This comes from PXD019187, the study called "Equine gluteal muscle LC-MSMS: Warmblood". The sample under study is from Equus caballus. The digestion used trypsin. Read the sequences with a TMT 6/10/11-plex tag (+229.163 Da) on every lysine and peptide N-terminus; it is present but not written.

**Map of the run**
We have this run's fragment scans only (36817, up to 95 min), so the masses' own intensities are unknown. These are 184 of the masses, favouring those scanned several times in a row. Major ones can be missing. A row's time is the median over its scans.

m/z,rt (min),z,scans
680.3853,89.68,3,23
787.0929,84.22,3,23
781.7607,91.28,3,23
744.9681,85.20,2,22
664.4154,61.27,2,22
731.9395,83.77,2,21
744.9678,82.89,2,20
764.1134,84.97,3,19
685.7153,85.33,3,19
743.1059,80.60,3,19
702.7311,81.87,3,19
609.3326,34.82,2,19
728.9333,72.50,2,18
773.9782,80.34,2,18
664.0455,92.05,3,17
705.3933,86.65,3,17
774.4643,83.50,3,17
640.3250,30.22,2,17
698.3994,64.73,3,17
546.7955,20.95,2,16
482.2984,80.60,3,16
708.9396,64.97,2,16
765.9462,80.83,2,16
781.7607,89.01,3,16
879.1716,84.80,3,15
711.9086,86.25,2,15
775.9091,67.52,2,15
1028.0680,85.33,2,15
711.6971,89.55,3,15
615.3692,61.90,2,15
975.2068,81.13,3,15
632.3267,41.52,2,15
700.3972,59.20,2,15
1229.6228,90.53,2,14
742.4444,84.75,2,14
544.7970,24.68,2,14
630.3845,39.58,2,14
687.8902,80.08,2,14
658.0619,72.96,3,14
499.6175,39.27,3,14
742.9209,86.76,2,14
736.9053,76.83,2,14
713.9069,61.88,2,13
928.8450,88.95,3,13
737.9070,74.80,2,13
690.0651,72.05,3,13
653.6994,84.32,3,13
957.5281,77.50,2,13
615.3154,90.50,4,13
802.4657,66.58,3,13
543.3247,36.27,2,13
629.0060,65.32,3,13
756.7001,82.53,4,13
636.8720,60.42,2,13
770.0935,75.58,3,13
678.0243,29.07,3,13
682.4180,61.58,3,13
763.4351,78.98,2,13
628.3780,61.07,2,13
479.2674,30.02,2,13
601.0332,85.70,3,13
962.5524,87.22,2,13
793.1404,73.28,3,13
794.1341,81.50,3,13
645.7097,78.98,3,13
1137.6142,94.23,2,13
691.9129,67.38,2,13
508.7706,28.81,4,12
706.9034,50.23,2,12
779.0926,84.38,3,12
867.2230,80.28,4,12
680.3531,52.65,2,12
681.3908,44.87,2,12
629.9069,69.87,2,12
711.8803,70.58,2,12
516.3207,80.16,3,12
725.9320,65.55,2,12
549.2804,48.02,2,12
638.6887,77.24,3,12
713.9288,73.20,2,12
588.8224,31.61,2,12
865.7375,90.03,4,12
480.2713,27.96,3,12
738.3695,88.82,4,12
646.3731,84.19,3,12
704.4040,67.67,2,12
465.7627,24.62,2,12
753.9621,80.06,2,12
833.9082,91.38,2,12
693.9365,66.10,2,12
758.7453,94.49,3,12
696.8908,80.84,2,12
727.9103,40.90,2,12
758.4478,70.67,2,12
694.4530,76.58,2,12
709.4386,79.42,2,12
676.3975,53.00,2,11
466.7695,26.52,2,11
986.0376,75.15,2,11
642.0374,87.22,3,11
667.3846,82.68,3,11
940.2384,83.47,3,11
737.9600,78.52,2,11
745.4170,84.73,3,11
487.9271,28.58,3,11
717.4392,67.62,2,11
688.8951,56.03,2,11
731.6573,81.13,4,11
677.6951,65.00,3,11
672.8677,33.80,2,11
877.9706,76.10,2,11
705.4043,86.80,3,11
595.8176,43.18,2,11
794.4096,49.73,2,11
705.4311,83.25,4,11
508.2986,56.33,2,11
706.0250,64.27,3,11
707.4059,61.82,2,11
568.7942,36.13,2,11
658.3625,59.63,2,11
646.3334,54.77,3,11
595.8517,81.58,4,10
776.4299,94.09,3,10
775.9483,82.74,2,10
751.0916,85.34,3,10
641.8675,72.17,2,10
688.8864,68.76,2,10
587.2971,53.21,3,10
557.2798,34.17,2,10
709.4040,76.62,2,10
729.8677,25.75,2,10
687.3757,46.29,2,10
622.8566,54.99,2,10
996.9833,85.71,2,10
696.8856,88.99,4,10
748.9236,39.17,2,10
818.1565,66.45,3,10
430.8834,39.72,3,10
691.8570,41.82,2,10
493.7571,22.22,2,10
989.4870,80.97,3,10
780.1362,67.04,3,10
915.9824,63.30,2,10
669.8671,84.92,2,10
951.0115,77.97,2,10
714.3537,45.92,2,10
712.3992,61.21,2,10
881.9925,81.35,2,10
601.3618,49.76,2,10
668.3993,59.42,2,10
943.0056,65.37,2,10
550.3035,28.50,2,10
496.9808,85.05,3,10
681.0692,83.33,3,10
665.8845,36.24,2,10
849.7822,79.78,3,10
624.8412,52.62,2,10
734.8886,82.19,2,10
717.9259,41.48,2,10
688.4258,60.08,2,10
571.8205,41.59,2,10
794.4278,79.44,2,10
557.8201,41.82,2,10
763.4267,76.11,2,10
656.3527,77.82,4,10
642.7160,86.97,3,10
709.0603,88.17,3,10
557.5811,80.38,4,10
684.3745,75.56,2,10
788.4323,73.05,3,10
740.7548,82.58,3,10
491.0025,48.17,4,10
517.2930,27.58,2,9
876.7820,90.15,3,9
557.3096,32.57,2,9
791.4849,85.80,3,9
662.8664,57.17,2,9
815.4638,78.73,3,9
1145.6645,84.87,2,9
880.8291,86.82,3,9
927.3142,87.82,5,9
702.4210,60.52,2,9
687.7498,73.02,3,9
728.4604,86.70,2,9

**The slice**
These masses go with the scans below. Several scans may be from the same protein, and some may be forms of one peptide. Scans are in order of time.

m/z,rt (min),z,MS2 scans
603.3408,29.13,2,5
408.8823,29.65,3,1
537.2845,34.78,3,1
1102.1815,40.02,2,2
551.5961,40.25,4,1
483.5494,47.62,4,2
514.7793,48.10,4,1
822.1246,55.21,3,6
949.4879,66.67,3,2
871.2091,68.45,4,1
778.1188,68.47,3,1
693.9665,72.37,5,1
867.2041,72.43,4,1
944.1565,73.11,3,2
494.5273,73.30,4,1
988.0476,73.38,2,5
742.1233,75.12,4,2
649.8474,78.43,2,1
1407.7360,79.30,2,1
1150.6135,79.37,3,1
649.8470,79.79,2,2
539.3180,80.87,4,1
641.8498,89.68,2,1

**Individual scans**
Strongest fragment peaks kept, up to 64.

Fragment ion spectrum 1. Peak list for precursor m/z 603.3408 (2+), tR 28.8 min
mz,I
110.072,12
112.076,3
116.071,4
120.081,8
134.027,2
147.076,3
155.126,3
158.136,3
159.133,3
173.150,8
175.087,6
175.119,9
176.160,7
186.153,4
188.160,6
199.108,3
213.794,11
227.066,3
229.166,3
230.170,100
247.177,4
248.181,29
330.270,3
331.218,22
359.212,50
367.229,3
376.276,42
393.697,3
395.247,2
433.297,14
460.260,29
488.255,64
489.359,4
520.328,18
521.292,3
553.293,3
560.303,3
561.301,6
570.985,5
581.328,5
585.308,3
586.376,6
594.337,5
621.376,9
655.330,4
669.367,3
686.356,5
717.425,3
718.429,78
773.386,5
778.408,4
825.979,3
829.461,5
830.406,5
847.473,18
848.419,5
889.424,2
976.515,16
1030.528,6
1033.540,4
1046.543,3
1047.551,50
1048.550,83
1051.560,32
ID: EEPTSGK, probability 0.99
From: Myosin-1 (MYH1, Q8MJV0)
Explained peaks: 376.276 [y1] | 433.297 [y2] | 520.328 [y3] | 621.376 [y4] | 718.429 [y5] | 847.473 [y6] | 359.212 [b1] | 488.255 [b2] | 585.308 [b3] | 686.356 [b4] | 773.386 [b5] | 830.406 [b6] | 829.461 [y6-H2O] | 331.218 [a1] | 460.260 [a2] | 594.337 [prec-H2O^2] | 199.108 [internal-PT] | 230.170 [tag ion]

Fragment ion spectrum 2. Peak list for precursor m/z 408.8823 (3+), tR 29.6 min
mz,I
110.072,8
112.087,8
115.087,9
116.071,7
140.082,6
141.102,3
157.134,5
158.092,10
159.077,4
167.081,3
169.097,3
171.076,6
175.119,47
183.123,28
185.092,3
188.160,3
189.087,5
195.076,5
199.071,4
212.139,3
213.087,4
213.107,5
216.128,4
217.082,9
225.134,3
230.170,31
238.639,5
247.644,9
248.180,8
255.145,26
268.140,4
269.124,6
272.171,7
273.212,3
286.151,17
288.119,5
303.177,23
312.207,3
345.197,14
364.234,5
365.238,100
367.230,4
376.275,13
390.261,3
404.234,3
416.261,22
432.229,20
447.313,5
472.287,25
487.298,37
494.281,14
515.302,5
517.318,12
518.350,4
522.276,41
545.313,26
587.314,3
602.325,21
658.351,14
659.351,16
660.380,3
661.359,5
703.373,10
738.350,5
ID: YETDAIQR, probability 0.99
From: Myosin-1 (MYH1, Q8MJV0) (or a close relative)
Explained peaks: 175.119 [y1] | 303.177 [y2] | 416.261 [y3] | 487.298 [y4] | 602.325 [y5] | 703.373 [y6] | 522.276 [b2] | 738.350 [b4] | 158.092 [y1-NH3] | 286.151 [y2-NH3] | 365.238 [a1] | 494.281 [a2] | 189.087 [internal-TD-CO] | 199.071 [internal-TD-H2O] | 217.082 [internal-TD] | 288.119 [internal-TDA] | 112.087 [imm(R-NH3)] | 230.170 [tag ion]

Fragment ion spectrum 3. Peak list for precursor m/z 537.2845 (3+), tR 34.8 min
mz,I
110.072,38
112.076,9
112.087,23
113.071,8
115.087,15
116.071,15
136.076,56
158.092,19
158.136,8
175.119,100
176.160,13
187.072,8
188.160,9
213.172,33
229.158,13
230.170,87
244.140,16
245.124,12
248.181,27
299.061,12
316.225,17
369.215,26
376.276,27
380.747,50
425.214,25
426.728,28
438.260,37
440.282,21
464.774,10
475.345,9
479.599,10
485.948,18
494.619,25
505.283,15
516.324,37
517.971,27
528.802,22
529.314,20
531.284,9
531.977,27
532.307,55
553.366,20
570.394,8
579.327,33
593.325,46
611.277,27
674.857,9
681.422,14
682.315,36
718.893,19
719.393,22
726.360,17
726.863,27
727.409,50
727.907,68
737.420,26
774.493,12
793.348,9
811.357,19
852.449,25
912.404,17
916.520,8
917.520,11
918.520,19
ID: ARLQTEAGEYSR, probability 0.99
From: Myosin-1 (MYH1, Q8MJV0)
Explained peaks: 175.119 [y1] | 425.214 [y3] | 611.277 [y5] | 682.315 [y6] | 811.357 [y7] | 912.404 [y8] | 229.158 [b2^2] | 570.394 [b3] | 464.774 [b6^2] | 528.802 [b8^2] | 593.325 [b9^2] | 674.857 [b10^2] | 158.092 [y1-NH3] | 244.140 [y2-H2O] | 245.124 [y2-NH3] | 793.348 [y7-H2O] | 440.282 [b2-NH3] | 553.366 [b3-NH3] | 681.422 [b4-NH3] | 531.284 [prec-H2O^3] | 112.087 [imm(R-NH3)] | 136.076 [imm(Y)] | 230.170 [tag ion]

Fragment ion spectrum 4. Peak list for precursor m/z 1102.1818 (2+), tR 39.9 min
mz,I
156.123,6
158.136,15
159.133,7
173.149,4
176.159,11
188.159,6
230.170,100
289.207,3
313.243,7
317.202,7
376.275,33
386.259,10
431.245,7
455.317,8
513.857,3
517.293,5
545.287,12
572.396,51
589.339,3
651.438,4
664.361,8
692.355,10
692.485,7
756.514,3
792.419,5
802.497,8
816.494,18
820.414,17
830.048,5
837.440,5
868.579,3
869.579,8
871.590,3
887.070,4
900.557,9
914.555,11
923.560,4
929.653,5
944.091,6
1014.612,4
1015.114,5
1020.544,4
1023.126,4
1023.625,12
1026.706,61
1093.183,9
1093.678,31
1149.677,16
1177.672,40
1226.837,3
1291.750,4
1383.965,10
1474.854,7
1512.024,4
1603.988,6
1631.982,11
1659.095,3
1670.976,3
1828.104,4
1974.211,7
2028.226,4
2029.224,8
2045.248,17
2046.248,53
ID: SNNFQKPKPVK, probability 0.99
From: Myosin-1 (MYH1, Q8MJV0)
Explained peaks: 376.275 [y1] | 572.396 [y3] | 929.653 [y4] | 1026.706 [y5] | 513.857 [y5^2] | 1383.965 [y6] | 692.485 [y6^2] | 1512.024 [y7] | 756.514 [y7^2] | 1659.095 [y8] | 830.048 [y8^2] | 887.070 [y9^2] | 944.091 [y10^2] | 317.202 [b1] | 431.245 [b2] | 545.287 [b3] | 692.355 [b4] | 820.414 [b5] | 1177.672 [b6] | 589.339 [b6^2] | 1631.982 [b8] | 816.494 [b8^2] | 1828.104 [b10] | 914.555 [b10^2] | 289.207 [a1] | 517.293 [a3] | 664.361 [a4] | 792.419 [a5] | 1149.677 [a6] | 1603.988 [a8] | 1093.183 [prec-H2O^2] | 1093.678 [prec-NH3^2] | 455.317 [internal-KP] | 651.438 [internal-PKPV] | 230.170 [tag ion]

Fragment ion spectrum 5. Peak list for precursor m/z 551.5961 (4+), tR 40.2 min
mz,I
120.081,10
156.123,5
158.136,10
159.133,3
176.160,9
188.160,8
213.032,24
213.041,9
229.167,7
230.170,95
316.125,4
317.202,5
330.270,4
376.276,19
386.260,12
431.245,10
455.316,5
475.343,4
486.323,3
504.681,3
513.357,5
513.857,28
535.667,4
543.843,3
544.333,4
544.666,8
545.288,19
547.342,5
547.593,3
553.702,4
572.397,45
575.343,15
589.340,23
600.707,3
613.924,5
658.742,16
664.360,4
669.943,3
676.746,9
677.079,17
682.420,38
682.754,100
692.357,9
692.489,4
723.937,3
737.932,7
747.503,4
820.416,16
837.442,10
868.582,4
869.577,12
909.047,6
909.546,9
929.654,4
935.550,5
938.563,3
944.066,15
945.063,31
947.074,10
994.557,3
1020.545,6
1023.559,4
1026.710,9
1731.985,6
The same neutral mass as scan 4, at another charge and at about the same time. The peaks in common include that scan's b5, b6^2, y1, y3, y4, y5, y5^2 and y6^2.
ID: SNNFQKPKPVK, probability 0.99
From: Myosin-1 (MYH1, Q8MJV0)
Explained peaks: 376.276 [y1] | 475.343 [y2] | 572.397 [y3] | 929.654 [y4] | 1026.710 [y5] | 513.857 [y5^2] | 692.489 [y6^2] | 504.681 [y7^3] | 553.702 [y8^3] | 317.202 [b1] | 431.245 [b2] | 545.288 [b3] | 692.357 [b4] | 820.416 [b5] | 589.340 [b6^2] | 544.666 [b8^3] | 664.360 [a4] | 547.342 [prec-NH3^4] | 120.081 [imm(F)] | 230.170 [tag ion] | 547.593 [prec-NH3^4 13C]

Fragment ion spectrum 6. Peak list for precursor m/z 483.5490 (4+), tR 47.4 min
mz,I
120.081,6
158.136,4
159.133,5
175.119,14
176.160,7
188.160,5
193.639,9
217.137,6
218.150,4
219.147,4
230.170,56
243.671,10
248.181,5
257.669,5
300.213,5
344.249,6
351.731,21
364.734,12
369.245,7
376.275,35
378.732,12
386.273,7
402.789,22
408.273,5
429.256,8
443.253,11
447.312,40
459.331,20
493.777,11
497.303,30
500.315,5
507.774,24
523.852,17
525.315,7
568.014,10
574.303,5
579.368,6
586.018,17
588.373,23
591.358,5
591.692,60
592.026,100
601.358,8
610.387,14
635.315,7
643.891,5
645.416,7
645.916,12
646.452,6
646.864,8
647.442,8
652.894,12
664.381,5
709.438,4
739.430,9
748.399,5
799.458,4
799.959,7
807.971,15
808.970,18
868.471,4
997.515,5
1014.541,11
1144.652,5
ID: RQLEEEIKAK, probability 0.99
From: Myosin-1 (MYH1, Q8MJV0) (or a close relative)
Explained peaks: 376.275 [y1] | 447.312 [y2] | 402.789 [y3^2] | 459.331 [y4^2] | 523.852 [y5^2] | 588.373 [y6^2] | 652.894 [y7^2] | 709.438 [y8^2] | 386.273 [b1] | 193.639 [b1^2] | 257.669 [b2^2] | 378.732 [b4^2] | 443.253 [b5^2] | 1014.541 [b6] | 507.774 [b6^2] | 579.368 [y6-H2O^2] | 643.891 [y7-H2O^2] | 497.303 [b2-NH3] | 610.387 [b3-NH3] | 739.430 [b4-NH3] | 868.471 [b5-NH3] | 997.515 [b6-NH3] | 230.170 [tag ion]

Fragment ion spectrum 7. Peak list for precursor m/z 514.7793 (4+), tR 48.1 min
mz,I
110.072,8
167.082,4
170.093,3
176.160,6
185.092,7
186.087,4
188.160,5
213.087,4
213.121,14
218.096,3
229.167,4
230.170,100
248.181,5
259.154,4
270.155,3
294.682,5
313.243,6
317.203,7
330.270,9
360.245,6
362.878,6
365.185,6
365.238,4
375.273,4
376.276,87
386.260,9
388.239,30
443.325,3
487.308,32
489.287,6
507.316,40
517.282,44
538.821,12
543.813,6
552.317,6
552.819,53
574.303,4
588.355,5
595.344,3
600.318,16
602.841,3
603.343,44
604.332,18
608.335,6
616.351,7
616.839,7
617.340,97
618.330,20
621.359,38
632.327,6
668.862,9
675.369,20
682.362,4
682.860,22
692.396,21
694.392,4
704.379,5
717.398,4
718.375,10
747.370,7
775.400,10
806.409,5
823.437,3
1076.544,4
ID: SAETEKEMANMK, probability 0.99
From: Myosin-1 (MYH1, Q8MJV0)
Explained peaks: 376.276 [y1] | 507.316 [y2] | 621.359 [y3] | 692.396 [y4] | 823.437 [y5] | 317.203 [b1] | 388.239 [b2] | 517.282 [b3] | 618.330 [b4] | 747.370 [b5] | 552.819 [b6^2] | 617.340 [b7^2] | 682.860 [b8^2] | 718.375 [b9^2] | 775.400 [b10^2] | 603.343 [y3-H2O] | 604.332 [y3-NH3] | 675.369 [y4-NH3] | 806.409 [y5-NH3] | 600.318 [b4-H2O] | 543.813 [b6-H2O^2] | 608.335 [b7-H2O^2] | 360.245 [a2] | 489.287 [a3] | 186.087 [internal-AN] | 487.308 [internal-EK] | 588.355 [internal-TEK] | 616.351 [internal-EKE] | 717.398 [internal-ETEK] | 230.170 [tag ion]

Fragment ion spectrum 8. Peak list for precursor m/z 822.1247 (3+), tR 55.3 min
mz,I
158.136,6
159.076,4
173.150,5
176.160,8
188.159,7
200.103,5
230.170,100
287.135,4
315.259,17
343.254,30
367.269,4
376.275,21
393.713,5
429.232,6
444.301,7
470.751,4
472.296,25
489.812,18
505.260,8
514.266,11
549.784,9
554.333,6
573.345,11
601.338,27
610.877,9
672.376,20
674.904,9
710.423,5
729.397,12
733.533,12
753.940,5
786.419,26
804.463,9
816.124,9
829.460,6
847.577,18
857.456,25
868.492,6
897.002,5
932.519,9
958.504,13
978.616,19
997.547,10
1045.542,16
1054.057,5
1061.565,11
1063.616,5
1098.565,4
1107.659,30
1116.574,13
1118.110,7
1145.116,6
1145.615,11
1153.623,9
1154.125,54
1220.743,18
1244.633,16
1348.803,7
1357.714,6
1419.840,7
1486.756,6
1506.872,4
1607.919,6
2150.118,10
ID: LEEAGGATSAQIEMNKK, probability 0.99
From: Myosin-1 (MYH1, Q8MJV0) (or a close relative)
Explained peaks: 376.275 [y1] | 733.533 [y2] | 367.269 [y2^2] | 847.577 [y3] | 978.616 [y4] | 489.812 [y4^2] | 1107.659 [y5] | 554.333 [y5^2] | 1220.743 [y6] | 610.877 [y6^2] | 1348.803 [y7] | 674.904 [y7^2] | 1419.840 [y8] | 710.423 [y8^2] | 1506.872 [y9] | 753.940 [y9^2] | 1607.919 [y10] | 804.463 [y10^2] | 868.492 [y12^2] | 897.002 [y13^2] | 932.519 [y14^2] | 1061.565 [y16^2] | 343.254 [b1] | 472.296 [b2] | 601.338 [b3] | 672.376 [b4] | 729.397 [b5] | 786.419 [b6] | 857.456 [b7] | 958.504 [b8] | 1045.542 [b9] | 1116.574 [b10] | 1244.633 [b11] | 1357.714 [b12] | 1486.756 [b13] | 1098.565 [b10-H2O] | 315.259 [a1] | 444.301 [a2] | 573.345 [a3] | 829.460 [a7] | 816.124 [prec-H2O^3] | 159.076 [internal-SA] | 200.103 [internal-AQ] | 287.135 [internal-SAQ] | 230.170 [tag ion]

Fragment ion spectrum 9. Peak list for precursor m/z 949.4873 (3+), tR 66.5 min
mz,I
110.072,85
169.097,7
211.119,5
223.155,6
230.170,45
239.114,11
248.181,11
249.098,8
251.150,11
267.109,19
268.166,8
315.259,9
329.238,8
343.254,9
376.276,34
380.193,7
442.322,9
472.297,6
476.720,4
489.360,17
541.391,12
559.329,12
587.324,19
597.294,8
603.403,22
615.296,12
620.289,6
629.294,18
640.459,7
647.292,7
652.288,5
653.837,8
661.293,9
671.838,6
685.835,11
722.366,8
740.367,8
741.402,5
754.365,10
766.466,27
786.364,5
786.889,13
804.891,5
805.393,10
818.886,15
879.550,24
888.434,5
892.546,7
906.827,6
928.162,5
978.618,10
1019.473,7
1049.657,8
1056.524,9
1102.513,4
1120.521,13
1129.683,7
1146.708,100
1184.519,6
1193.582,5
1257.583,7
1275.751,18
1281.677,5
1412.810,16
ID: IEDM[+15.9949]AM[+15.9949]MTHLHEPAVLYNLK, probability 0.80; IEDM[+15.9949]AMM[+15.9949]THLHEPAVLYNLK, probability 0.15
From: Myosin-1 (MYH1, Q8MJV0) (or a close relative)
Explained peaks for the leading candidate: 376.276 [y1] | 489.360 [y2] | 603.403 [y3] | 766.466 [y4] | 879.550 [y5] | 978.618 [y6] | 1049.657 [y7] | 1146.708 [y8] | 1275.751 [y9] | 1412.810 [y10] | 343.254 [b1] | 472.297 [b2] | 587.324 [b3] | 805.393 [b5] | 1184.519 [b8] | 661.293 [b9^2] | 786.364 [b11^2] | 1129.683 [y8-NH3] | 741.402 [b5-CH4SO] | 888.434 [b6-CH4SO] | 1019.473 [b7-CH4SO] | 1120.521 [b8-CH4SO] | 1257.583 [b9-CH4SO] | 652.288 [b9-H2O^2] | 315.259 [a1] | 559.329 [a3] | 928.162 [prec-CH4SO^3] | 169.097 [internal-PA] | 211.119 [internal-TH-CO] | 223.155 [internal-HL-CO] | 239.114 [internal-TH] | 249.098 [internal-HE-H2O] | 251.150 [internal-HL] | 267.109 [internal-HE] | 268.166 [internal-PAV] | 380.193 [internal-LHE] | 110.072 [imm(H)] | 230.170 [tag ion]

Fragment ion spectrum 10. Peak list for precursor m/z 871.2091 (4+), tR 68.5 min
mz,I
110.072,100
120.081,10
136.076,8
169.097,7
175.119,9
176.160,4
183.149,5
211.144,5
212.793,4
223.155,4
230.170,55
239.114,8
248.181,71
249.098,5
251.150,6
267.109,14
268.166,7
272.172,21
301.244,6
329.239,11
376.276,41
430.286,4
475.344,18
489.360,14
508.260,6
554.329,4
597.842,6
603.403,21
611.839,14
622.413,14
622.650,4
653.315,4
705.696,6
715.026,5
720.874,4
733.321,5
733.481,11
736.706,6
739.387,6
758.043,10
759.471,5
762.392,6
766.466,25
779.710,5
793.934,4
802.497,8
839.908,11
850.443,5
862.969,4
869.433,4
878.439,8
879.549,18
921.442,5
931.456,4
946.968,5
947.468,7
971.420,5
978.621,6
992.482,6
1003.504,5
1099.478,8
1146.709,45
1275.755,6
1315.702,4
ID: YDKIEDM[+15.9949]AM[+15.9949]MTHLHEPAVLYNLK, probability 0.45; YDKIEDM[+15.9949]AMM[+15.9949]THLHEPAVLYNLK, probability 0.45; YDKIEDMAM[+15.9949]M[+15.9949]THLHEPAVLYNLK, probability 0.10
From: Myosin-1 (MYH1, Q8MJV0) (or a close relative)
Explained peaks for the leading candidate: 376.276 [y1] | 489.360 [y2] | 603.403 [y3] | 766.466 [y4] | 879.549 [y5] | 1146.709 [y8] | 1275.755 [y9] | 508.260 [b2] | 554.329 [b5^2] | 611.839 [b6^2] | 720.874 [b8^2] | 169.097 [internal-PA] | 223.155 [internal-HL-CO] | 239.114 [internal-TH] | 249.098 [internal-HE-H2O] | 251.150 [internal-HL] | 267.109 [internal-HE] | 268.166 [internal-PAV] | 110.072 [imm(H)] | 136.076 [imm(Y)] | 230.170 [tag ion]

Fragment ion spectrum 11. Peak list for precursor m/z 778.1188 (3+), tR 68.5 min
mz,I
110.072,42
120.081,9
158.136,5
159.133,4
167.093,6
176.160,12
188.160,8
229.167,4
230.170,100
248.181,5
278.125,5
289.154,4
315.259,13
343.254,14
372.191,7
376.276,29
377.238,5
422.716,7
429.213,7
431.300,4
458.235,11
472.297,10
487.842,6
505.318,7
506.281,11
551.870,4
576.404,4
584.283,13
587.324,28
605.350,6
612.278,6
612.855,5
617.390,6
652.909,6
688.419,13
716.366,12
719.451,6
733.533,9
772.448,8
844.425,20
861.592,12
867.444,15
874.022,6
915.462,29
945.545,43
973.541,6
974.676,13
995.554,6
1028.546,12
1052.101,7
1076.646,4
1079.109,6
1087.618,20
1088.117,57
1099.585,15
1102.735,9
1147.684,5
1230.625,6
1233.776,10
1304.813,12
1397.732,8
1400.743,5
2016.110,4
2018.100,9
ID: IEDEQALAMQLQKK, probability 0.99
From: Myosin-1 (MYH1, Q8MJV0)
Explained peaks: 376.276 [y1] | 733.533 [y2] | 861.592 [y3] | 431.300 [y3^2] | 974.676 [y4] | 487.842 [y4^2] | 1102.735 [y5] | 551.870 [y5^2] | 1233.776 [y6] | 617.390 [y6^2] | 1304.813 [y7] | 652.909 [y7^2] | 995.554 [y13^2] | 343.254 [b1] | 472.297 [b2] | 587.324 [b3] | 716.366 [b4] | 844.425 [b5] | 915.462 [b6] | 1028.546 [b7] | 1099.585 [b8] | 1230.625 [b9] | 315.259 [a1] | 772.448 [prec-NH3^3] | 230.170 [tag ion]

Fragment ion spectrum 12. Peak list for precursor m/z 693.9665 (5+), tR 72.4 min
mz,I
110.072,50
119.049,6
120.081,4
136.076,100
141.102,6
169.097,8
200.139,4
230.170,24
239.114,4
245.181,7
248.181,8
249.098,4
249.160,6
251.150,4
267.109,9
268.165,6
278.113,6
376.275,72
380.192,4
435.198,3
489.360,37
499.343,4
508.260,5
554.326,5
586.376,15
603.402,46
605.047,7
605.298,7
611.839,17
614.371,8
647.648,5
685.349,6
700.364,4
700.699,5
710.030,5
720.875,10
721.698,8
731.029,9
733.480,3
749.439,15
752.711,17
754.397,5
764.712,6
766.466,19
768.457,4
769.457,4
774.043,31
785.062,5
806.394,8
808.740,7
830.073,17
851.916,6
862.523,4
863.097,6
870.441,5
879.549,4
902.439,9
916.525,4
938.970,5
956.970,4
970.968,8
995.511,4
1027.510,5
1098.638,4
ID: YDKIEDM[+15.9949]AMMTHLHEPAVLYNLK, probability 0.95
From: Myosin-1 (MYH1, Q8MJV0) (or a close relative)
Explained peaks: 376.275 [y1] | 489.360 [y2] | 245.181 [y2^2] | 603.402 [y3] | 766.466 [y4] | 879.549 [y5] | 508.260 [b2] | 554.326 [b5^2] | 611.839 [b6^2] | 720.875 [b8^2] | 851.916 [b10^2] | 902.439 [b11^2] | 970.968 [b12^2] | 647.648 [b12^3] | 1027.510 [b13^2] | 731.029 [b14^3] | 774.043 [b15^3] | 806.394 [b16^3] | 830.073 [b17^3] | 863.097 [b18^3] | 586.376 [y3-NH3] | 749.439 [y4-NH3] | 862.523 [y5-NH3] | 141.102 [internal-PA-CO] | 169.097 [internal-PA] | 239.114 [internal-TH] | 249.098 [internal-HE-H2O] | 251.150 [internal-HL] | 267.109 [internal-HE] | 268.165 [internal-PAV] | 278.113 [internal-YN] | 380.192 [internal-LHE] | 435.198 [internal-HEPA] | 110.072 [imm(H)] | 136.076 [imm(Y)] | 230.170 [tag ion]

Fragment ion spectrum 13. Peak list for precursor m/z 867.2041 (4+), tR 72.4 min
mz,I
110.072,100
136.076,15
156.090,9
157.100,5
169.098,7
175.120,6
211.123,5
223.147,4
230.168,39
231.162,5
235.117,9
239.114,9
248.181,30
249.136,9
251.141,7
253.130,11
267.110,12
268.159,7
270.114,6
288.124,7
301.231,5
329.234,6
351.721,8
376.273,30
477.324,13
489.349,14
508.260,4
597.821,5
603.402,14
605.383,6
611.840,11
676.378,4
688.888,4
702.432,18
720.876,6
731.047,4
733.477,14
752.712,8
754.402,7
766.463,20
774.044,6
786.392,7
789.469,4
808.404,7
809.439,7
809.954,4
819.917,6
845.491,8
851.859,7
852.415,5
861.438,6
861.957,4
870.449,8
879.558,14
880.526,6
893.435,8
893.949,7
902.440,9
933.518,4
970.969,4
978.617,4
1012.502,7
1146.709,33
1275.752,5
The same neutral mass as scan 12, at another charge and at about the same time. Recurring here: that scan's b8^2, b11^2, b12^2, b15^3, y1, y3, y4 and y5.
ID: YDKIEDM[+15.9949]AMMTHLHEPAVLYNLK, probability 0.85; YDKIEDMAM[+15.9949]MTHLHEPAVLYNLK, probability 0.10
From: Myosin-1 (MYH1, Q8MJV0) (or a close relative)
Explained peaks for the leading candidate: 376.273 [y1] | 603.402 [y3] | 766.463 [y4] | 879.558 [y5] | 1146.709 [y8] | 1275.752 [y9] | 508.260 [b2] | 611.840 [b6^2] | 720.876 [b8^2] | 786.392 [b9^2] | 902.440 [b11^2] | 970.969 [b12^2] | 774.044 [b15^3] | 893.435 [b11-H2O^2] | 169.098 [internal-PA] | 211.123 [internal-TH-CO] | 239.114 [internal-TH] | 267.110 [internal-HE] | 110.072 [imm(H)] | 136.076 [imm(Y)] | 230.168 [tag ion] | 893.949 [b11-H2O^2 13C]

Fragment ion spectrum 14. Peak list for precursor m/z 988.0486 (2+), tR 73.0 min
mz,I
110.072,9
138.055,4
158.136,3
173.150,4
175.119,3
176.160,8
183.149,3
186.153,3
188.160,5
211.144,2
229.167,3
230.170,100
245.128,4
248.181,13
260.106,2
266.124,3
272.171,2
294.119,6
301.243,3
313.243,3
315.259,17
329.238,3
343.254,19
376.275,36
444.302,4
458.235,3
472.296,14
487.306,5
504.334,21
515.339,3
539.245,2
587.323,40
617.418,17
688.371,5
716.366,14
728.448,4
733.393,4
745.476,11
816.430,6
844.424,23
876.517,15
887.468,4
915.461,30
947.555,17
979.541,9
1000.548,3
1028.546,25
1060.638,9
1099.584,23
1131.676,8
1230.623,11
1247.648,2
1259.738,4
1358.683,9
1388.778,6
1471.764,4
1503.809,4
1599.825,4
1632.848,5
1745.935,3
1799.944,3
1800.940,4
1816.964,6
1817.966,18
Against scan 11, this peptide measures about 357.25 Da lighter. Shared peaks include scan 11's b3, b4, b5, b6, b7, b8, b9 and y1. Moved by the same mass: that scan's y3 to 504.334 (y2 here), y4 to 617.418 (y3 here), y5 to 745.476 (y4 here), y6 to 876.517 (y5 here), y7 to 947.555 (y6 here).
ID: IEDEQALAMQLQK, probability 0.99
From: Myosin-1 (MYH1, Q8MJV0)
Explained peaks: 376.275 [y1] | 504.334 [y2] | 617.418 [y3] | 745.476 [y4] | 876.517 [y5] | 947.555 [y6] | 1060.638 [y7] | 1131.676 [y8] | 1259.738 [y9] | 1388.778 [y10] | 1503.809 [y11] | 1632.848 [y12] | 343.254 [b1] | 472.296 [b2] | 587.323 [b3] | 716.366 [b4] | 844.424 [b5] | 915.461 [b6] | 1028.546 [b7] | 1099.584 [b8] | 1230.623 [b9] | 1358.683 [b10] | 1471.764 [b11] | 1599.825 [b12] | 487.306 [y2-NH3] | 728.448 [y4-NH3] | 315.259 [a1] | 444.302 [a2] | 688.371 [a4] | 816.430 [a5] | 887.468 [a6] | 1000.548 [a7] | 979.541 [prec-NH3^2] | 260.106 [internal-MQ] | 230.170 [tag ion]

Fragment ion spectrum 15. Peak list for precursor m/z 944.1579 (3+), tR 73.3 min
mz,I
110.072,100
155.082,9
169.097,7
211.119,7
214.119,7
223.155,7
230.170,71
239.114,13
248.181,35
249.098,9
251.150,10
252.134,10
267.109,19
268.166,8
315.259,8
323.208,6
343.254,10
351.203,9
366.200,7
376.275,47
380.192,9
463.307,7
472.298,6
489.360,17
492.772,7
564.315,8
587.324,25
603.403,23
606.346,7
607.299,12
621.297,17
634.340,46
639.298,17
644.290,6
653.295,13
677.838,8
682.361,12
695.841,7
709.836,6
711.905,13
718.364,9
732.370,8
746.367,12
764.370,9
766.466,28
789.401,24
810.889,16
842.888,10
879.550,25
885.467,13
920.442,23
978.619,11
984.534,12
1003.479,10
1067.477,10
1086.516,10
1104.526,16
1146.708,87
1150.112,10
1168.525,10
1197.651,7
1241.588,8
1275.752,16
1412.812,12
Compared with scan 13, the neutral mass is about 635.34 Da lighter. Recurring here: scan 13's y1, y3, y4, y5, y8 and y9. Shifted by that mass, divided by the ion's charge: scan 13's b12^2 to 653.295 (b9^2 here).
ID: IEDMAMM[+15.9949]THLHEPAVLYNLK, probability 0.95
From: Myosin-1 (MYH1, Q8MJV0) (or a close relative)
Explained peaks: 376.275 [y1] | 489.360 [y2] | 603.403 [y3] | 766.466 [y4] | 879.550 [y5] | 978.619 [y6] | 1146.708 [y8] | 1275.752 [y9] | 1412.812 [y10] | 343.254 [b1] | 472.298 [b2] | 587.324 [b3] | 718.364 [b4] | 789.401 [b5] | 920.442 [b6] | 1067.477 [b7] | 1168.525 [b8] | 653.295 [b9^2] | 709.836 [b10^2] | 842.888 [b12^2] | 1003.479 [b7-CH4SO] | 1104.526 [b8-CH4SO] | 1241.588 [b9-CH4SO] | 644.290 [b9-H2O^2] | 315.259 [a1] | 169.097 [internal-PA] | 211.119 [internal-TH-CO] | 223.155 [internal-HL-CO] | 239.114 [internal-TH] | 249.098 [internal-HE-H2O] | 251.150 [internal-HL] | 267.109 [internal-HE] | 268.166 [internal-PAV] | 380.192 [internal-LHE] | 110.072 [imm(H)] | 230.170 [tag ion]

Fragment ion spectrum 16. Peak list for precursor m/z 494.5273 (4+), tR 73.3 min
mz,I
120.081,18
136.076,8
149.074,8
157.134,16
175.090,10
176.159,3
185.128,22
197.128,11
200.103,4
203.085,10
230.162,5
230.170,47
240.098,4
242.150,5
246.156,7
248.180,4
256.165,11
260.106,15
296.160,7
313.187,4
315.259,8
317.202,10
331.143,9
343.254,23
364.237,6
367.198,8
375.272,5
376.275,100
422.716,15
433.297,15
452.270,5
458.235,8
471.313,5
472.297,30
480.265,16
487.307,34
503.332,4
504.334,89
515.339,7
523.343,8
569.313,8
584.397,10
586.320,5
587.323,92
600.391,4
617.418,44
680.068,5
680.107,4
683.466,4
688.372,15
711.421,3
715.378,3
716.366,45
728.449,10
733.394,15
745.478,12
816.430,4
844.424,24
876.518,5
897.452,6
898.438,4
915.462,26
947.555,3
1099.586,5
The same neutral mass as scan 14, in a different charge state and at about the same time. Recurring here: that scan's b6, b8, y1, y2, y3, y4, y5 and y6.
ID: IEDEQALAMQLQK, probability 0.99
From: Myosin-1 (MYH1, Q8MJV0)
Explained peaks: 376.275 [y1] | 504.334 [y2] | 617.418 [y3] | 745.478 [y4] | 876.518 [y5] | 947.555 [y6] | 343.254 [b1] | 472.297 [b2] | 587.323 [b3] | 716.366 [b4] | 844.424 [b5] | 915.462 [b6] | 1099.586 [b8] | 487.307 [y2-NH3] | 600.391 [y3-NH3] | 728.449 [y4-NH3] | 569.313 [b3-H2O] | 897.452 [b6-H2O] | 898.438 [b6-NH3] | 315.259 [a1] | 688.372 [a4] | 816.430 [a5] | 157.134 [internal-AL-CO] | 175.090 [internal-AM-CO] | 185.128 [internal-AL] | 200.103 [internal-QA] | 203.085 [internal-AM] | 242.150 [internal-QL] | 256.165 [internal-ALA] | 260.106 [internal-MQ] | 313.187 [internal-QAL] | 331.143 [internal-AMQ] | 230.170 [tag ion]

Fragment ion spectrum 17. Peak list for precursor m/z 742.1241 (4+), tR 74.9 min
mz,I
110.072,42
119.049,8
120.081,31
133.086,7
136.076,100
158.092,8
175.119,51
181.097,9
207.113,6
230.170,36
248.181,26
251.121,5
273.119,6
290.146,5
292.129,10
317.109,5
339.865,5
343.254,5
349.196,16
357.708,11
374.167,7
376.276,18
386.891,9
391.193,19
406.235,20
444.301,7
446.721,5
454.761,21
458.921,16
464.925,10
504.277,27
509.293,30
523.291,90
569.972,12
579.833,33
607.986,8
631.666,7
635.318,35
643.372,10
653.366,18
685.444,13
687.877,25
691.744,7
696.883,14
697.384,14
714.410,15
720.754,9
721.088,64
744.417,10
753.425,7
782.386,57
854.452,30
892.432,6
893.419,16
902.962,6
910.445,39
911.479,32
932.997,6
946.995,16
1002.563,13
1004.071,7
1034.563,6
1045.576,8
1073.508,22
ID: RQEAPPHIFSISDNAYQFMLTDR, probability 0.99
From: Myosin-1 (MYH1, Q8MJV0) (or a close relative)
Explained peaks: 175.119 [y1] | 290.146 [y2] | 391.193 [y3] | 504.277 [y4] | 635.318 [y5] | 782.386 [y6] | 910.445 [y7] | 1073.508 [y8] | 643.372 [b3] | 714.410 [b4] | 357.708 [b4^2] | 406.235 [b5^2] | 454.761 [b6^2] | 1045.576 [b7] | 523.291 [b7^2] | 349.196 [b7^3] | 579.833 [b8^2] | 386.891 [b8^3] | 653.366 [b9^2] | 696.883 [b10^2] | 464.925 [b10^3] | 753.425 [b11^2] | 854.452 [b13^2] | 569.972 [b13^3] | 911.479 [b14^2] | 607.986 [b14^3] | 946.995 [b15^2] | 631.666 [b15^3] | 158.092 [y1-NH3] | 273.119 [y2-NH3] | 374.167 [y3-NH3] | 892.432 [y7-H2O] | 893.419 [y7-NH3] | 446.721 [y7-H2O^2] | 697.384 [b4-NH3] | 687.877 [b10-H2O^2] | 744.417 [b11-H2O^2] | 902.962 [b14-NH3^2] | 292.129 [internal-YQ] | 317.109 [internal-SDN] | 110.072 [imm(H)] | 120.081 [imm(F)] | 136.076 [imm(Y)] | 230.170 [tag ion]

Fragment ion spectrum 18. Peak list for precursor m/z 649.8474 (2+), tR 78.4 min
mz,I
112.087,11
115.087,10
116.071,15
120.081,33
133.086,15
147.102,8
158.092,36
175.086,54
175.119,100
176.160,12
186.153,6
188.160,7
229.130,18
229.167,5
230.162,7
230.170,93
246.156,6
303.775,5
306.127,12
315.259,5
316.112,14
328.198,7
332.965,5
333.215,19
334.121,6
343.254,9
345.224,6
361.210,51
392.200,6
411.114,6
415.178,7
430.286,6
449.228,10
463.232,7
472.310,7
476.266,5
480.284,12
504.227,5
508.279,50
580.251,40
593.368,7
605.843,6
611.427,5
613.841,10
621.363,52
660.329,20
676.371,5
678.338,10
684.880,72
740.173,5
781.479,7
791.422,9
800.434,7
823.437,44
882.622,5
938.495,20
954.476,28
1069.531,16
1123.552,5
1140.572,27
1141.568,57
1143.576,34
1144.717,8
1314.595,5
ID: MFLWM[+15.9949]VAR, probability 0.55; MFLW[+15.9949]MVAR, probability 0.45
From: Myosin-1 (MYH1, Q8MJV0) (or a close relative)
Explained peaks for the leading candidate: 175.119 [y1] | 246.156 [y2] | 345.224 [y3] | 678.338 [y5] | 791.422 [y6] | 938.495 [y7] | 361.210 [b1] | 508.279 [b2] | 621.363 [b3] | 954.476 [b5] | 158.092 [y1-NH3] | 229.130 [y2-NH3] | 328.198 [y3-NH3] | 333.215 [a1] | 480.284 [a2] | 593.368 [a3] | 504.227 [internal-WM[+15.9949]VA] | 112.087 [imm(R-NH3)] | 120.081 [imm(F)] | 230.170 [tag ion]

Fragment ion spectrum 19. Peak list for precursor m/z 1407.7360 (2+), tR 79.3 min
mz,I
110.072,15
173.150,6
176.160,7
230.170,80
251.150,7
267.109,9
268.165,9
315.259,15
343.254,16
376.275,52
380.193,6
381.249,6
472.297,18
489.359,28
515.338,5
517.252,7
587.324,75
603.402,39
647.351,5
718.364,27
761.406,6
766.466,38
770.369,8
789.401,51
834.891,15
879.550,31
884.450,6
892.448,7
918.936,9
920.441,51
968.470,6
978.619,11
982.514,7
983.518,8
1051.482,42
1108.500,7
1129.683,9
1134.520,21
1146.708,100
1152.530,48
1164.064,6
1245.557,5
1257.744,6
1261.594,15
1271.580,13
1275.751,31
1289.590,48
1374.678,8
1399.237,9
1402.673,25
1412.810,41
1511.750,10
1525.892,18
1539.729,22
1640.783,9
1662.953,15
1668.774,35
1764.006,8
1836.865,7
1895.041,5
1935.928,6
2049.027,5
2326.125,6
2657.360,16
Against scan 15, the neutral mass is about 15.99 Da lighter. Recurring here: that scan's y2, y3, y4, y5, y6, y8, y9 and y10. Shifted by that mass, divided by the ion's charge: that scan's b7 to 1051.482, b8 to 1152.530, b12^2 to 834.891.
ID: IEDMAMMTHLHEPAVLYNLK, probability 0.99
From: Myosin-1 (MYH1, Q8MJV0) (or a close relative)
Explained peaks: 376.275 [y1] | 489.359 [y2] | 603.402 [y3] | 766.466 [y4] | 879.550 [y5] | 978.619 [y6] | 1146.708 [y8] | 1275.751 [y9] | 1412.810 [y10] | 1525.892 [y11] | 1662.953 [y12] | 1764.006 [y13] | 1895.041 [y14] | 343.254 [b1] | 472.297 [b2] | 587.324 [b3] | 718.364 [b4] | 789.401 [b5] | 920.441 [b6] | 1051.482 [b7] | 1152.530 [b8] | 1289.590 [b9] | 1402.673 [b10] | 1539.729 [b11] | 770.369 [b11^2] | 1668.774 [b12] | 834.891 [b12^2] | 1836.865 [b14] | 918.936 [b14^2] | 1935.928 [b15] | 968.470 [b15^2] | 2049.027 [b16] | 2326.125 [b18] | 1129.683 [y8-NH3] | 1257.744 [y9-H2O] | 1134.520 [b8-H2O] | 1271.580 [b9-H2O] | 315.259 [a1] | 761.406 [a5] | 892.448 [a6] | 1261.594 [a9] | 1374.678 [a10] | 1511.750 [a11] | 1640.783 [a12] | 1399.237 [prec-NH3^2] | 251.150 [internal-HL] | 267.109 [internal-HE] | 268.165 [internal-PAV] | 380.193 [internal-LHE] | 381.249 [internal-PAVL] | 517.252 [internal-HLHE] | 110.072 [imm(H)] | 230.170 [tag ion]

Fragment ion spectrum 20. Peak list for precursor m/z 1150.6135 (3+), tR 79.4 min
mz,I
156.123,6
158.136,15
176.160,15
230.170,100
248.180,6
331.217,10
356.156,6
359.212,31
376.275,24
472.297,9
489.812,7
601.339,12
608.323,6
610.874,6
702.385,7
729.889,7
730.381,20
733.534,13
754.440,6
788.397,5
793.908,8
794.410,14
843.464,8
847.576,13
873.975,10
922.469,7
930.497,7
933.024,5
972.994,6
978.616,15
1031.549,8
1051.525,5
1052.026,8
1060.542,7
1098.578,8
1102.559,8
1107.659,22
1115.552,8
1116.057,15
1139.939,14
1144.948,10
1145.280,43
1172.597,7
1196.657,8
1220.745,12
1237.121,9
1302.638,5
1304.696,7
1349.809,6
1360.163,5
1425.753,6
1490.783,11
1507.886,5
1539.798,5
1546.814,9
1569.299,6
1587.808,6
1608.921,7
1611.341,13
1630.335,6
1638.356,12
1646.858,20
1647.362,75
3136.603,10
Against scan 8, the neutral mass is about 985.47 Da heavier. Shared peaks include that scan's y1, y2, y3, y4, y4^2, y5, y6 and y6^2.
ID: ELEEISERLEEAGGATSAQIEMNKK, probability 0.99
From: Myosin-1 (MYH1, Q8MJV0) (or a close relative)
Explained peaks: 376.275 [y1] | 733.534 [y2] | 847.576 [y3] | 978.616 [y4] | 489.812 [y4^2] | 1107.659 [y5] | 1220.745 [y6] | 610.874 [y6^2] | 359.212 [b1] | 472.297 [b2] | 601.339 [b3] | 730.381 [b4] | 843.464 [b5] | 930.497 [b6] | 608.323 [b8^2] | 793.908 [b11^2] | 1051.525 [b18^2] | 1115.552 [b19^2] | 331.217 [a1] | 702.385 [a4] | 1144.948 [prec-NH3^3] | 230.170 [tag ion] | 794.410 [b11^2 13C] | 1052.026 [b18^2 13C] | 1116.057 [b19^2 13C]

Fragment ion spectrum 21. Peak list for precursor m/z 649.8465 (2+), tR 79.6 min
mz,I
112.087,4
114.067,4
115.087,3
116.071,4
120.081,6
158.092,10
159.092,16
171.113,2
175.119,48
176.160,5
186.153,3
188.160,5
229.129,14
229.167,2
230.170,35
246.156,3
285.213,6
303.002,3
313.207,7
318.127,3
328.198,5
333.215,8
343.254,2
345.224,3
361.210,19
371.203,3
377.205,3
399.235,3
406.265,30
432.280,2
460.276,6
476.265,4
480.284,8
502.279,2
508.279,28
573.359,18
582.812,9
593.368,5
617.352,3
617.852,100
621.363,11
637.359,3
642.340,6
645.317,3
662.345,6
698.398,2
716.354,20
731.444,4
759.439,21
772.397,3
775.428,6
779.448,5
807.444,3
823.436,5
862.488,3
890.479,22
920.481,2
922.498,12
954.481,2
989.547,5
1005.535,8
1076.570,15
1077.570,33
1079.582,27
ID: M[+15.9949]FLWMVAR, probability 0.99
From: Myosin-1 (MYH1, Q8MJV0) (or a close relative)
Explained peaks: 175.119 [y1] | 246.156 [y2] | 345.224 [y3] | 476.265 [y4] | 662.345 [y5] | 775.428 [y6] | 922.498 [y7] | 377.205 [b1] | 637.359 [b3] | 823.436 [b4] | 954.481 [b5] | 158.092 [y1-NH3] | 229.129 [y2-NH3] | 328.198 [y3-NH3] | 645.317 [y5-NH3] | 460.276 [b2-CH4SO] | 573.359 [b3-CH4SO] | 759.439 [b4-CH4SO] | 890.479 [b5-CH4SO] | 989.547 [b6-CH4SO] | 617.852 [prec-CH4SO^2] | 112.087 [imm(R-NH3)] | 120.081 [imm(F)] | 159.092 [imm(W)] | 230.170 [tag ion]

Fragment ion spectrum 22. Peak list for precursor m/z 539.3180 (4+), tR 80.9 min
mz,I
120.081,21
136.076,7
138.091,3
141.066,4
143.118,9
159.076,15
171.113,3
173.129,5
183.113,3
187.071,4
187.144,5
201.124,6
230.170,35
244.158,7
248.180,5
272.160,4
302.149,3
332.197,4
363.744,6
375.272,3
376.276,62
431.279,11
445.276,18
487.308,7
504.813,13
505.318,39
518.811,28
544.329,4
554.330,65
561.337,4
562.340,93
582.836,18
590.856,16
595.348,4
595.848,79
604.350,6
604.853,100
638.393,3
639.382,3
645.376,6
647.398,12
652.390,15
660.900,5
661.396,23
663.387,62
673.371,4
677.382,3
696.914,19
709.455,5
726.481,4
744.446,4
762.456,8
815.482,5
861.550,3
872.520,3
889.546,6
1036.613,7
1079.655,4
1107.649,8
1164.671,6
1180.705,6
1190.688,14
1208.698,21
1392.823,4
ID: RVIQYFATIAVTGEK, probability 0.99
From: Myosin-1 (MYH1, Q8MJV0) (or a close relative)
Explained peaks: 376.276 [y1] | 505.318 [y2] | 562.340 [y3] | 663.387 [y4] | 332.197 [y4^2] | 762.456 [y5] | 726.481 [b4] | 363.744 [b4^2] | 889.546 [b5] | 445.276 [b5^2] | 1036.613 [b6] | 518.811 [b6^2] | 1107.649 [b7] | 554.330 [b7^2] | 1208.698 [b8] | 604.853 [b8^2] | 661.396 [b9^2] | 1392.823 [b10] | 696.914 [b10^2] | 487.308 [y2-H2O] | 244.158 [y2-H2O^2] | 544.329 [y3-H2O] | 645.376 [y4-H2O] | 744.446 [y5-H2O] | 815.482 [y6-H2O] | 709.455 [b4-NH3] | 872.520 [b5-NH3] | 1190.688 [b8-H2O] | 595.848 [b8-H2O^2] | 652.390 [b9-H2O^2] | 861.550 [a5] | 1079.655 [a7] | 1180.705 [a8] | 141.066 [internal-TG-H2O] | 143.118 [internal-AV-CO] | 159.076 [internal-TG] | 171.113 [internal-AV] | 173.129 [internal-VT-CO] | 183.113 [internal-VT-H2O] | 187.071 [internal-GE] | 201.124 [internal-VT] | 272.160 [internal-AVT] | 120.081 [imm(F)] | 136.076 [imm(Y)] | 230.170 [tag ion]

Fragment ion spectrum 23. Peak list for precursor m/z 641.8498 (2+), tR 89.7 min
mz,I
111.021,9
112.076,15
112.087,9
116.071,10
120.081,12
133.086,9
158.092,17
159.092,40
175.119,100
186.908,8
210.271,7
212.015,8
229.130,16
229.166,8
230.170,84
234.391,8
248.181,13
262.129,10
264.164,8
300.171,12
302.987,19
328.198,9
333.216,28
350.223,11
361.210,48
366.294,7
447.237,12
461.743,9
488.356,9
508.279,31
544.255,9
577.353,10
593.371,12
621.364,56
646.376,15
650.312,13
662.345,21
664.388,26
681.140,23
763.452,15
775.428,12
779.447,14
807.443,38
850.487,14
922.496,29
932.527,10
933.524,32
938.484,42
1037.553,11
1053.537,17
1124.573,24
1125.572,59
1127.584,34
Relative to scan 21, this peptide measures about 15.99 Da lighter. Shared peaks include scan 21's y1, y5, y6 and y7. Moved by the same mass: that scan's b1 to 361.210, b3 to 621.364, b4 to 807.443, b5 to 938.484.
ID: MFLWMVAR, probability 0.99
From: Myosin-1 (MYH1, Q8MJV0) (or a close relative)
Explained peaks: 175.119 [y1] | 662.345 [y5] | 775.428 [y6] | 922.496 [y7] | 361.210 [b1] | 508.279 [b2] | 621.364 [b3] | 807.443 [b4] | 938.484 [b5] | 1037.553 [b6] | 158.092 [y1-NH3] | 229.130 [y2-NH3] | 328.198 [y3-NH3] | 333.216 [a1] | 593.371 [a3] | 779.447 [a4] | 300.171 [internal-LW] | 447.237 [internal-FLW] | 112.087 [imm(R-NH3)] | 120.081 [imm(F)] | 159.092 [imm(W)] | 230.170 [tag ion]

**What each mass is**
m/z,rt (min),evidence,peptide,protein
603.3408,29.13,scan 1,EEPTSGK,MYH1
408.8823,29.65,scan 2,YETDAIQR,MYH1 (or a close relative)
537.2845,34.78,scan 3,ARLQTEAGEYSR,MYH1
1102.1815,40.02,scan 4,SNNFQKPKPVK,MYH1
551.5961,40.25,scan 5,SNNFQKPKPVK,MYH1
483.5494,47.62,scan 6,RQLEEEIKAK,MYH1 (or a close relative)
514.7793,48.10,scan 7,SAETEKEMANMK,MYH1
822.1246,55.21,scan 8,LEEAGGATSAQIEMNKK,MYH1 (or a close relative)
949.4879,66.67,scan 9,IEDM[+15.9949]AM[+15.9949]MTHLHEPAVLYNLK (site uncertain),MYH1 (or a close relative)
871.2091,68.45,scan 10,YDKIEDM[+15.9949]AM[+15.9949]MTHLHEPAVLYNLK (site uncertain),MYH1 (or a close relative)
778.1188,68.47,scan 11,IEDEQALAMQLQKK,MYH1
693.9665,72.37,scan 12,YDKIEDM[+15.9949]AMMTHLHEPAVLYNLK,MYH1 (or a close relative)
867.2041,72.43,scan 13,YDKIEDM[+15.9949]AMMTHLHEPAVLYNLK (site uncertain),MYH1 (or a close relative)
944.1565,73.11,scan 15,IEDMAMM[+15.9949]THLHEPAVLYNLK,MYH1 (or a close relative)
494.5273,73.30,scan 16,IEDEQALAMQLQK,MYH1
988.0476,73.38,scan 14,IEDEQALAMQLQK,MYH1
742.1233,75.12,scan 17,RQEAPPHIFSISDNAYQFMLTDR,MYH1 (or a close relative)
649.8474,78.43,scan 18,MFLWM[+15.9949]VAR (site uncertain),MYH1 (or a close relative)
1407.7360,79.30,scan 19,IEDMAMMTHLHEPAVLYNLK,MYH1 (or a close relative)
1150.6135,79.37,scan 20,ELEEISERLEEAGGATSAQIEMNKK,MYH1 (or a close relative)
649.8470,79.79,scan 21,M[+15.9949]FLWMVAR,MYH1 (or a close relative)
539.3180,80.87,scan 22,RVIQYFATIAVTGEK,MYH1 (or a close relative)
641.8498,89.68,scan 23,MFLWMVAR,MYH1 (or a close relative)

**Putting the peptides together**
- Scans 1, 2, 3, 4, 5, 6, 7, 8, 9, 10, 11, 12, 13, 14, 15, 16, 17, 18, 19, 20, 21, 22 and 23: 15 peptides of Myosin-1 (MYH1, Q8MJV0). These scans cover residues 85-107, 148-170, 191-205, 208-214, 438-445, 563-573, 845-856, 1097-1110, 1145-1169, 1281-1292, 1320-1329 and 1378-1385 of its 1938 residues. 9 of the peptides could also come from a close relative.